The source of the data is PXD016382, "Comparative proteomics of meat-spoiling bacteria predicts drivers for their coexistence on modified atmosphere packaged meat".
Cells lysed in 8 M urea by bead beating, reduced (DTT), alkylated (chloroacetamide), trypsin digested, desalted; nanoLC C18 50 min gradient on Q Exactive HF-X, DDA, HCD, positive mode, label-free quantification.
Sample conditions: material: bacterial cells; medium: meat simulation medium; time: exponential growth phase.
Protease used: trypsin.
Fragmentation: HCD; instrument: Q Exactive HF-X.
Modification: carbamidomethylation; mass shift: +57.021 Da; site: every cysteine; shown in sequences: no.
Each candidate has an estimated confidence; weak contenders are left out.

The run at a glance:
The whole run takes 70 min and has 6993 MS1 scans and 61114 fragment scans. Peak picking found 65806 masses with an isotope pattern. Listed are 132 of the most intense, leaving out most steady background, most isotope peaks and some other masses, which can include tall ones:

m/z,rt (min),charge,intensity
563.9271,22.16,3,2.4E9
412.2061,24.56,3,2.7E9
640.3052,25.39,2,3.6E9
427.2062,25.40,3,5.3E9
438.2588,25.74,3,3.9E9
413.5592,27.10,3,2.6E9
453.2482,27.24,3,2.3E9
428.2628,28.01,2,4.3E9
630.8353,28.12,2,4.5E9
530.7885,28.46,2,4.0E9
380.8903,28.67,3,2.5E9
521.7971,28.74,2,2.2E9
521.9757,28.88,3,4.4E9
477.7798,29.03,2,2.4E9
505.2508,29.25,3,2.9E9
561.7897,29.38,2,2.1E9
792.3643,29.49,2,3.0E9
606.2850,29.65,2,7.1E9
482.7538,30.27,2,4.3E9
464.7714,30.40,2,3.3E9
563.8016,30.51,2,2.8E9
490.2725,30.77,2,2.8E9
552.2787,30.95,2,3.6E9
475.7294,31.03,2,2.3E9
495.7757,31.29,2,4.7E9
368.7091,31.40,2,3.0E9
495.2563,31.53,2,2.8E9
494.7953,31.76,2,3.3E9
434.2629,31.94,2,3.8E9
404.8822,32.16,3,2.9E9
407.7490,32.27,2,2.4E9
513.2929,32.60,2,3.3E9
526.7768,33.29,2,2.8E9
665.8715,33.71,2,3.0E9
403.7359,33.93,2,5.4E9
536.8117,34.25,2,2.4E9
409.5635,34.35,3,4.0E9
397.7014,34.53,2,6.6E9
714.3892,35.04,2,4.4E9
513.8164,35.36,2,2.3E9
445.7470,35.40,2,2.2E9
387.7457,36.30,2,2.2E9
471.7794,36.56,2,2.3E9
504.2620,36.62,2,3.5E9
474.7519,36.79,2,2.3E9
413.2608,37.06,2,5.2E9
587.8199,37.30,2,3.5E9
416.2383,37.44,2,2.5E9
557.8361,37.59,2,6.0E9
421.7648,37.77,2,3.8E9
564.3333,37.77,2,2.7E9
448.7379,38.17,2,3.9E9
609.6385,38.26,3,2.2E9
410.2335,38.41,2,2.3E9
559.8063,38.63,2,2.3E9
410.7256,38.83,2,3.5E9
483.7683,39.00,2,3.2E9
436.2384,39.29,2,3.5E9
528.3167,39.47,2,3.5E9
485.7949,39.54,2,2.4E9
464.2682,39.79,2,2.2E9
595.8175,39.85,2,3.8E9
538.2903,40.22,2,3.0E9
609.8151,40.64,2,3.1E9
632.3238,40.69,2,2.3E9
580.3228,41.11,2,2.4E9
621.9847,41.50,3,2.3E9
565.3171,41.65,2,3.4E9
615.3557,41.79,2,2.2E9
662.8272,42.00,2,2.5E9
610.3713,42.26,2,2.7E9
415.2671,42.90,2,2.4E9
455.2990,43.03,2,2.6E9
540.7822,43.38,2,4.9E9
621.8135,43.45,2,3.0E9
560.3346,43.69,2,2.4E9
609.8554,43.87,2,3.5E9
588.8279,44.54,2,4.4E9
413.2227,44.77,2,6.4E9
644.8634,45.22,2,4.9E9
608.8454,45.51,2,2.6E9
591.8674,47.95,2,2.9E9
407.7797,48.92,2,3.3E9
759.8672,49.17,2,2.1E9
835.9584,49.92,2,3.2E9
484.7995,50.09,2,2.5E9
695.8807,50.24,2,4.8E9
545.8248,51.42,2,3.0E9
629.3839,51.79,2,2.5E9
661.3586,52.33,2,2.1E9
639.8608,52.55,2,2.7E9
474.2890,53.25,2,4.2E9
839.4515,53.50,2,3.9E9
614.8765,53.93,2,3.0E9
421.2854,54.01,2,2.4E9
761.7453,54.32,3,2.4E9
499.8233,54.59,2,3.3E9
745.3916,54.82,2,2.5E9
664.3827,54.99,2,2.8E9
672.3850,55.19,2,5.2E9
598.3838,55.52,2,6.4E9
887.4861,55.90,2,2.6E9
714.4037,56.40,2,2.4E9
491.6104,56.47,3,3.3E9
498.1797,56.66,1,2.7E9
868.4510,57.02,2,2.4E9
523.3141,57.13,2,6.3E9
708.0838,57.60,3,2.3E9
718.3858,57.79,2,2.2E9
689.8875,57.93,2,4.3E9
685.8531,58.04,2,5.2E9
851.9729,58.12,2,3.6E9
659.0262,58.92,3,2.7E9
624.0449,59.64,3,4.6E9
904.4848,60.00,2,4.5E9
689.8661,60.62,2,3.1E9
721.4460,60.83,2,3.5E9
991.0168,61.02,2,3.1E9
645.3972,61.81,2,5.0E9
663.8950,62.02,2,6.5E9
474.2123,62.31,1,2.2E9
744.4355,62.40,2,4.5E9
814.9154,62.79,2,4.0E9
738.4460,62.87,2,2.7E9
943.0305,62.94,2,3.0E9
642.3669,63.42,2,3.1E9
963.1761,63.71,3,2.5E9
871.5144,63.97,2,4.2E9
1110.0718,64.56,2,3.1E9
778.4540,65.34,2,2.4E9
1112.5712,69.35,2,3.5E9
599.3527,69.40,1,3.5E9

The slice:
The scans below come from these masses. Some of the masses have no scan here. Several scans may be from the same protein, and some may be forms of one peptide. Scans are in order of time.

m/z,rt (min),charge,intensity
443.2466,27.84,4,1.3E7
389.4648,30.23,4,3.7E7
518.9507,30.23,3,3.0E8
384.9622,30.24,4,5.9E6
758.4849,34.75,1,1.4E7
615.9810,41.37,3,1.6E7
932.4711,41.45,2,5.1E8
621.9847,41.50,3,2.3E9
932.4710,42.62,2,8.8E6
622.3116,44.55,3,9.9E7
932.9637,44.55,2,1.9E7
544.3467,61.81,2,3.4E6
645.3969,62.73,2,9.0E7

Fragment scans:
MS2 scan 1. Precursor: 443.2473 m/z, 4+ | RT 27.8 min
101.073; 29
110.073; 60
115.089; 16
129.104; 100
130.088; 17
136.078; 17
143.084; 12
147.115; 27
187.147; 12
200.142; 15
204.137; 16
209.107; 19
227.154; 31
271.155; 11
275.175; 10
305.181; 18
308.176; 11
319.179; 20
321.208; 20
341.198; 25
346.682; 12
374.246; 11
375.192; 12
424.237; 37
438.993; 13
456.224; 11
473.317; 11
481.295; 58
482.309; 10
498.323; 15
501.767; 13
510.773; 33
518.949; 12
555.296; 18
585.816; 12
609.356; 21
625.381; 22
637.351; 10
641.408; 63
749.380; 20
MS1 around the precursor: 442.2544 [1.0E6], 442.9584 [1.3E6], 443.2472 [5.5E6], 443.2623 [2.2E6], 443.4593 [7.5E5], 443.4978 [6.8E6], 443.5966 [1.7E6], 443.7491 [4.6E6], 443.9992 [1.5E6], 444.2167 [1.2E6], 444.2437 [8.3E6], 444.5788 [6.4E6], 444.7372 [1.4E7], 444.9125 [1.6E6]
Top candidate: SKAHVNIGTIGHVDHGK (high, 99%)
Protein: Elongation factor Tu (tuf, A0A2R7ZTT3)
Peaks accounted for: 110.07 immonium H; 129.10 y1-H2O; 130.09 y1-NH3; 147.12 y1; 204.14 y2; 308.18 AHV internal; 319.18 b6++; 341.20 y3; 346.68 y6++; 375.19 y7++; 424.24 b4; 438.99 p-NH3++++; 456.22 y4; 501.77 y10-H2O++; 510.77 y10++; 518.95 y15+++; 555.30 y5; 609.36 a6; 637.35 b6; 749.38 y7

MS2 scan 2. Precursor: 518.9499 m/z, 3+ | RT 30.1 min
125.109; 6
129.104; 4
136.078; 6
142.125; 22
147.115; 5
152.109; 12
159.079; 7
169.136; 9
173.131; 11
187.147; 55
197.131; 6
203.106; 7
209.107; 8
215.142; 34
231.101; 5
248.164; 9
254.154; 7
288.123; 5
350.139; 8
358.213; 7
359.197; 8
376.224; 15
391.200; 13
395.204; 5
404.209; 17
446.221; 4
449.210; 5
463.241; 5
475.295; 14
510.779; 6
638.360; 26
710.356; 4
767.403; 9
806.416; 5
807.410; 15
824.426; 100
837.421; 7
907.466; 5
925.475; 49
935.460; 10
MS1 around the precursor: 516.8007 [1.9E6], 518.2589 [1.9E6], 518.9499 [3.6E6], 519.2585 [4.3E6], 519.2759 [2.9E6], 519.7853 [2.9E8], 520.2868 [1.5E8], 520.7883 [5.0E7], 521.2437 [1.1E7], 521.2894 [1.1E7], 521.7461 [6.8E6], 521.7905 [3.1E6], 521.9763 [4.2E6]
Top candidate: AHVNIGTIGHVDHGK (low, 60%); alternatively none of these (low, 40%)
Protein: Elongation factor Tu (tuf, A0A2R7ZTT3), if the peptide is right
Peaks accounted for: 147.12 y1; 209.11 b2; 404.21 b4-H2O

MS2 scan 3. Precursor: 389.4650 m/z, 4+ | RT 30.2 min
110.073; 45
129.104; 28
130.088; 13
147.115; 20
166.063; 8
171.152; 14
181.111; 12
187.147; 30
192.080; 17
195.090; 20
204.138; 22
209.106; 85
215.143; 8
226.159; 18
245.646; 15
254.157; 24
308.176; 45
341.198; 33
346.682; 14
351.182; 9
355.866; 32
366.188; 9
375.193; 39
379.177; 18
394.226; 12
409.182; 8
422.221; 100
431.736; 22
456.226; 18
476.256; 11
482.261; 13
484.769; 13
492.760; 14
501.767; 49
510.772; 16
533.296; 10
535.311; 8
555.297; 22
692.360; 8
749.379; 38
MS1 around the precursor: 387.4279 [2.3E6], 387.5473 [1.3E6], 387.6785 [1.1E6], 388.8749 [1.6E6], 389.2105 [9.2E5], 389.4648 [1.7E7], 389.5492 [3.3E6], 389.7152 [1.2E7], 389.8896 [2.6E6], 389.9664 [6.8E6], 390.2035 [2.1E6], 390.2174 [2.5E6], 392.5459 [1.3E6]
Against scan 1, the neutral mass is about 215.13 Da lighter. Shared peaks include that scan's y2, y3, y4, y5, y6++, y7, y7++ and y10++. Moved by the same mass: that scan's b4 to 209.11 (b2 here), b6 to 422.22 (b4 here).
Top candidate: AHVNIGTIGHVDHGK (high, 99%)
Protein: Elongation factor Tu (tuf, A0A2R7ZTT3)
Peaks accounted for: 110.07 immonium H; 129.10 y1-H2O; 130.09 y1-NH3; 147.12 y1; 181.11 a2; 187.15 TI-CO internal; 195.09 GH internal; 204.14 y2; 209.11 b2; 215.14 TI internal; 308.18 b3; 341.20 y3; 346.68 y6++; 351.18 HVN internal; 366.19 y7-H2O++; 375.19 y7++; 394.23 a4; 422.22 b4; 431.74 y8++; 456.23 y4; 482.26 y9++; 501.77 y10-H2O++; 510.77 y10++; 535.31 b5; 555.30 y5; 692.36 y6; 749.38 y7

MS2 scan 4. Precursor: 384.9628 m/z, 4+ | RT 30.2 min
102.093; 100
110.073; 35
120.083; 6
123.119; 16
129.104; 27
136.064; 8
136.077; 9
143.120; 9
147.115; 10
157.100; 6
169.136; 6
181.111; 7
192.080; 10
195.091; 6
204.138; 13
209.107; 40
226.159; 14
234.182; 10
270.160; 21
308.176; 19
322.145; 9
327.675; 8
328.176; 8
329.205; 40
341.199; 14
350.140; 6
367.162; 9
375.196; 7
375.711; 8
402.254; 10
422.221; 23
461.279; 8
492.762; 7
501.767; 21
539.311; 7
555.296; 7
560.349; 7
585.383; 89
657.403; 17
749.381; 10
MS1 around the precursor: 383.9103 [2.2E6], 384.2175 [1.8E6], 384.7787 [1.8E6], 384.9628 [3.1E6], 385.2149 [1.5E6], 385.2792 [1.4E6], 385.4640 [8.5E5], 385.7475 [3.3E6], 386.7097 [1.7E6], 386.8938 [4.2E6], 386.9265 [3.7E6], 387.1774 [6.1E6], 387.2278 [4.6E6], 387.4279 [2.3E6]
Compared with scan 3, the neutral mass is about 18.01 Da lighter. The peaks in common include scan 3's b3, b4, y1, y2, y3, y5, y7 and y7++. Shifted by that mass, divided by the ion's charge: that scan's y10++ to 501.77.
Top candidate: AHVNIGT[Dehydrated]IGHVDHGK (fairly high, 85%); alternatively none of these (very low, 15%)
Protein: Elongation factor Tu (tuf, A0A2R7ZTT3)
Peaks accounted for: 110.07 immonium H; 129.10 y1-H2O; 147.12 y1; 181.11 a2; 204.14 y2; 209.11 b2; 308.18 b3; 341.20 y3; 375.20 y7++; 422.22 b4; 492.76 y10-H2O++; 501.77 y10++; 555.30 y5; 749.38 y7

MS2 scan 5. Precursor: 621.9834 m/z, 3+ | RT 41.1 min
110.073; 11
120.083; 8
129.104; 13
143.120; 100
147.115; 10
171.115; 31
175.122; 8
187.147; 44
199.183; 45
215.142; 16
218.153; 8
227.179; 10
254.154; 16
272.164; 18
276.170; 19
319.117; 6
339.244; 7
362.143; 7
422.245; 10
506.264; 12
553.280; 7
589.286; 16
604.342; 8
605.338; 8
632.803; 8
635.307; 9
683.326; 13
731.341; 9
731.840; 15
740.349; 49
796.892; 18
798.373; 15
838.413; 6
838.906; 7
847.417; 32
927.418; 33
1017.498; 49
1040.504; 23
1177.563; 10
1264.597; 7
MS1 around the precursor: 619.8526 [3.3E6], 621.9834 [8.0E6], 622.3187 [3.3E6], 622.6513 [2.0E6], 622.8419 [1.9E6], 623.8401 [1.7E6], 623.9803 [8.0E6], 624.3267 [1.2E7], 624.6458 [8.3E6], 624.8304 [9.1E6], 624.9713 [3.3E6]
Top candidate: GITINTSHIEYETETR (high, 99%)
Protein: Elongation factor Tu (tuf, A0A2R7ZTT3)
Peaks accounted for: 110.07 immonium H; 143.12 a2; 171.12 b2; 175.12 y1; 187.15 IT-CO internal; 215.14 IT internal; 254.15 b3-H2O; 272.16 b3; 276.17 y2; 506.26 y4; 589.29 y9++; 632.80 y10++; 635.31 y5; 683.33 y11++; 731.34 y12-H2O++; 731.84 y12-NH3++; 740.35 y12++; 796.89 y13++; 798.37 y6; 838.41 y14-H2O++; 838.91 y14-NH3++; 847.42 y14++; 927.42 y7; 1040.50 y8; 1177.56 y9; 1264.60 y10

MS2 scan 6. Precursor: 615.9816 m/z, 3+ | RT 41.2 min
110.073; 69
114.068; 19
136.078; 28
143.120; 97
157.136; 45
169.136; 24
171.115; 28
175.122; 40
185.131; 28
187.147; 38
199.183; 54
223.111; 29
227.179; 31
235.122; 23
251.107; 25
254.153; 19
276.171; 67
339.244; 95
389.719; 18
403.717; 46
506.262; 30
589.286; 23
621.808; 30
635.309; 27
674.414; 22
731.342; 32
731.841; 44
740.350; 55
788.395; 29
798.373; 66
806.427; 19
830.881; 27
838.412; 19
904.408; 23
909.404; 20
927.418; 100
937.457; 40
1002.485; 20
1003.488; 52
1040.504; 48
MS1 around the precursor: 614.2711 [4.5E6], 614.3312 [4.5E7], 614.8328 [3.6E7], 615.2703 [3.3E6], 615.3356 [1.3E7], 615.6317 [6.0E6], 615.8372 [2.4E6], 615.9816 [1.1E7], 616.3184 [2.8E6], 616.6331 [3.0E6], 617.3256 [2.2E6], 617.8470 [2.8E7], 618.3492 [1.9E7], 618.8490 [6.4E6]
Top candidate: GIT[Dehydrated]INTSHIEYETETR (low, 45%); alternatively GITINT[Dehydrated]SHIEYETETR (very low, 30%); alternatively GITINTS[Dehydrated]HIEYETETR (very low, 15%); alternatively none of these (very low, 10%)
Protein: Elongation factor Tu (tuf, A0A2R7ZTT3)
Peaks accounted for (top candidate): 110.07 immonium H; 136.08 immonium Y; 143.12 a2; 171.12 b2; 175.12 y1; 254.15 b3; 276.17 y2; 403.72 b8++; 506.26 y4; 589.29 y9++; 635.31 y5; 731.34 y12-H2O++; 731.84 y12-NH3++; 740.35 y12++; 798.37 y6; 806.43 b8; 838.41 y14++; 909.40 y7-H2O; 927.42 y7; 1040.50 y8

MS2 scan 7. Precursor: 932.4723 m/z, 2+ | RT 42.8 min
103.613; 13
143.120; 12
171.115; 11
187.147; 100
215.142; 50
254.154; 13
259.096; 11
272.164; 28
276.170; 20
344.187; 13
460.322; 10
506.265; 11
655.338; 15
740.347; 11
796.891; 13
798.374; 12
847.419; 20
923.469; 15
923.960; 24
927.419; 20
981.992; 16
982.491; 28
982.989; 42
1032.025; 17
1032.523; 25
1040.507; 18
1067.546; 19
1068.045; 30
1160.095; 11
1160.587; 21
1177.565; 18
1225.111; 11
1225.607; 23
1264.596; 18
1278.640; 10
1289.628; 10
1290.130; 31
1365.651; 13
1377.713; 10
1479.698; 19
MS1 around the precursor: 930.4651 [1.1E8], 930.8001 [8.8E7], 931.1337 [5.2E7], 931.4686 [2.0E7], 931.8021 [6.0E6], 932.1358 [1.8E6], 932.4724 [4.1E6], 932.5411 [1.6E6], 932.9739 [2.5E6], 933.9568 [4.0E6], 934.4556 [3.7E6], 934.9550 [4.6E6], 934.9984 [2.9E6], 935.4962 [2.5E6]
The same neutral mass as scan 5, at another charge, but 2 min later. Recurring here: that scan's y6, y7, y8, y9, y10, y12++, y13++ and y14++.
Top candidate: GITINTSHIEYETETR (high, 99%)
Protein: Elongation factor Tu (tuf, A0A2R7ZTT3)
Peaks accounted for: 143.12 a2; 171.12 b2; 254.15 b3-H2O; 272.16 b3; 276.17 y2; 506.27 y4; 740.35 y12++; 796.89 y13++; 798.37 y6; 847.42 y14++; 923.47 p-H2O++; 923.96 p-NH3++; 927.42 y7; 1040.51 y8; 1177.57 y9; 1264.60 y10; 1365.65 y11; 1479.70 y12

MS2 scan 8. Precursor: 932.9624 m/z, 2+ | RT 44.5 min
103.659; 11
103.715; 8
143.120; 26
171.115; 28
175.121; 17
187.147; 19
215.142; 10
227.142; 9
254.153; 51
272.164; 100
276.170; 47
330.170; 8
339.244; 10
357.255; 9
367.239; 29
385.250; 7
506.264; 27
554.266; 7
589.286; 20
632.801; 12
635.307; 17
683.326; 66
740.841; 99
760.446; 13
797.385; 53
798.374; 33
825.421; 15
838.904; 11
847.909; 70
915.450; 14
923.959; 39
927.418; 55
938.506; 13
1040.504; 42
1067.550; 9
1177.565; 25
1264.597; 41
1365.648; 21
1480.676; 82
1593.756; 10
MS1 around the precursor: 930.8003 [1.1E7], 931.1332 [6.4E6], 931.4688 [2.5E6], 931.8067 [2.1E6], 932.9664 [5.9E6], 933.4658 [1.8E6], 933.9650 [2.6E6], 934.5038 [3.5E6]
Against scan 7, the neutral mass is about 0.98 Da heavier. The peaks in common include scan 7's y2, y4, y6, y7, y8, y9, y10 and y11. Moved by the same mass, divided by the ion's charge: that scan's y12 to 1480.68, y12++ to 740.84, y13++ to 797.39, y14++ to 847.91.
Top candidate: GITIN[Deamidated]TSHIEYETETR (high, 99%)
Protein: Elongation factor Tu (tuf, A0A2R7ZTT3)
Peaks accounted for: 143.12 a2; 171.12 b2; 175.12 y1; 187.15 IT-CO internal; 215.14 IT internal; 254.15 b3-H2O; 272.16 b3; 276.17 y2; 330.17 TIN[Deamidated] internal; 357.26 a4; 367.24 b4-H2O; 385.25 b4; 506.26 y4; 589.29 y9++; 632.80 y10++; 635.31 y5; 683.33 y11++; 740.84 y12++; 797.39 y13++; 798.37 y6; 825.42 b8; 838.90 y14-H2O++; 847.91 y14++; 923.96 p-H2O++; 927.42 y7; 938.51 b9; 1040.50 y8; 1067.55 b10; 1177.57 y9; 1264.60 y10; 1365.65 y11; 1480.68 y12; 1593.76 y13

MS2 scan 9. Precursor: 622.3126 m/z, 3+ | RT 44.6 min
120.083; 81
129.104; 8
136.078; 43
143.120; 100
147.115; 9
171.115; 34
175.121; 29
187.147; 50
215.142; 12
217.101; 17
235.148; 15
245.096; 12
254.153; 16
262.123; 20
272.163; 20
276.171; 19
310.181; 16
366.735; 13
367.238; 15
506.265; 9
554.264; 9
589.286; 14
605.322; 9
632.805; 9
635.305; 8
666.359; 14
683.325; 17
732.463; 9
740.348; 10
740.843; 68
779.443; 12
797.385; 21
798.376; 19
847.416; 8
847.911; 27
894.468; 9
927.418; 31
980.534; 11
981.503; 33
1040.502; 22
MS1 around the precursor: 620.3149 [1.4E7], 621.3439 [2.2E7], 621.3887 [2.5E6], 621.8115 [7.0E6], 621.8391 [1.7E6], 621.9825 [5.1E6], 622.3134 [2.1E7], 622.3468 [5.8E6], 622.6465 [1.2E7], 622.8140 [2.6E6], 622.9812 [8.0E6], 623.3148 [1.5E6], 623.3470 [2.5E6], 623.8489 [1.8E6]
The same neutral mass as scan 8, in a different charge state and at about the same time. The peaks in common include that scan's y7, y8, y9++, y10++, y11++, y12++, y13++ and y14++.
Top candidate: GITIN[Deamidated]TSHIEYETETR (high, 98%)
Protein: Elongation factor Tu (tuf, A0A2R7ZTT3)
Peaks accounted for: 136.08 immonium Y; 143.12 a2; 171.12 b2; 175.12 y1; 187.15 IT-CO internal; 215.14 IT internal; 254.15 b3-H2O; 272.16 b3; 276.17 y2; 367.24 b4-H2O; 506.27 y4; 589.29 y9++; 632.81 y10++; 635.31 y5; 683.33 y11++; 740.84 y12++; 797.39 y13++; 798.38 y6; 847.91 y14++; 927.42 y7; 1040.50 y8

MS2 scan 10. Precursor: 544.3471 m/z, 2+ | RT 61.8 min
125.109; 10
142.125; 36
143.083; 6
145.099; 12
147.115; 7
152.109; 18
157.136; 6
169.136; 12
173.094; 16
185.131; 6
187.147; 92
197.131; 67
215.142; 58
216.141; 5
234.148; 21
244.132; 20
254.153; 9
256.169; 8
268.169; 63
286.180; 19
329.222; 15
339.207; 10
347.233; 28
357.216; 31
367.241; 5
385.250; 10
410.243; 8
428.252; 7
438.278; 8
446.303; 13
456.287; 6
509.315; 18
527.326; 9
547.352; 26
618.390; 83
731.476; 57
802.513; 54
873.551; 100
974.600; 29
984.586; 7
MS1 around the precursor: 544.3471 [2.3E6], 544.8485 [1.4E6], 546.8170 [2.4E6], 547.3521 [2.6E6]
Top candidate: LTAAIATVLSK (high, 99%)
Protein: Elongation factor Tu (tuf, A0A2R7ZTT3)
Peaks accounted for: 143.08 AA internal; 145.10 TA-CO internal; 147.12 y1; 157.14 AI-CO internal; 173.09 TA internal; 185.13 AI internal; 187.15 a2; 197.13 b2-H2O; 215.14 b2; 234.15 y2; 244.13 TAA internal; 256.17 AAI internal; 268.17 b3-H2O; 286.18 b3; 329.22 y3-H2O; 339.21 b4-H2O; 347.23 y3; 357.22 b4; 385.25 IATV internal; 446.30 y4; 547.35 y5; 618.39 y6; 731.48 y7; 802.51 y8; 873.55 y9; 974.60 y10

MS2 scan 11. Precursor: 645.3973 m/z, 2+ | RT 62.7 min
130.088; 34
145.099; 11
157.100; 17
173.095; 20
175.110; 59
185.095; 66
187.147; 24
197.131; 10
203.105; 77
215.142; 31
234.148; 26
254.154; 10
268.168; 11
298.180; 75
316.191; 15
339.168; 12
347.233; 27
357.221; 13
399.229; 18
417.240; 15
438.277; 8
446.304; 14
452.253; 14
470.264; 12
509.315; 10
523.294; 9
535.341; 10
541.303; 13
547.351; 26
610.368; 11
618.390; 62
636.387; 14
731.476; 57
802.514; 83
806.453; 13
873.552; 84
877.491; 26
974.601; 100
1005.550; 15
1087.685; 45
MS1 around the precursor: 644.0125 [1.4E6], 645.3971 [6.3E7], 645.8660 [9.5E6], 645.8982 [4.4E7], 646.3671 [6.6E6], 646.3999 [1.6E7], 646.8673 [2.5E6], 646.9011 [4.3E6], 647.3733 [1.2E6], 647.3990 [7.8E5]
Relative to scan 10, the neutral mass is about 202.10 Da heavier. Recurring here: that scan's y3, y4, y5, y6, y7, y8, y9 and y10. Shifted by that mass: that scan's b2 to 417.24 (b4 here).
Top candidate: TTLTAAIATVLSK (high, 99%)
Protein: Elongation factor Tu (tuf, A0A2R7ZTT3)
Peaks accounted for: 130.09 y1-NH3; 145.10 TA-CO internal; 173.10 TA internal; 175.11 a2; 185.10 b2-H2O; 187.15 TL-CO internal; 197.13 TL-H2O internal; 203.11 b2; 215.14 TL internal; 234.15 y2; 298.18 b3-H2O; 316.19 b3; 347.23 y3; 357.22 LTAA internal; 399.23 b4-H2O; 417.24 b4; 446.30 y4; 470.26 b5-H2O; 535.34 y11-H2O++; 541.30 b6-H2O; 547.35 y5; 618.39 y6; 636.39 p-H2O++; 731.48 y7; 802.51 y8; 873.55 y9; 974.60 y10; 1087.69 y11

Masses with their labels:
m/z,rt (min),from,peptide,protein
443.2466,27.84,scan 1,SKAHVNIGTIGHVDHGK,tuf
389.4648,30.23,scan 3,AHVNIGTIGHVDHGK,tuf
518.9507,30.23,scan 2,AHVNIGTIGHVDHGK (uncertain),"tuf, if the peptide is right"
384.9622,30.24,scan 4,AHVNIGT[Dehydrated]IGHVDHGK,tuf
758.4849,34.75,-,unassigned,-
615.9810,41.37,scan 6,GIT[Dehydrated]INTSHIEYETETR (site uncertain),tuf
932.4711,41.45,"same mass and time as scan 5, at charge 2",GITINTSHIEYETETR,tuf
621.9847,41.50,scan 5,GITINTSHIEYETETR,tuf
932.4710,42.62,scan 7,GITINTSHIEYETETR,tuf
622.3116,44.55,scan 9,GITIN[Deamidated]TSHIEYETETR,tuf
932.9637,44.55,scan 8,GITIN[Deamidated]TSHIEYETETR,tuf
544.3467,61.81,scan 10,LTAAIATVLSK,tuf
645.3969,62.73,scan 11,TTLTAAIATVLSK,tuf

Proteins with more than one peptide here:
- Scans 1, 3, 4, 5, 6, 7, 8, 9, 10 and 11: 5 peptides of Elongation factor Tu (tuf, A0A2R7ZTT3). These scans cover residues 9-38 and 60-75 of its 395 residues. Scan 2 may belong here too.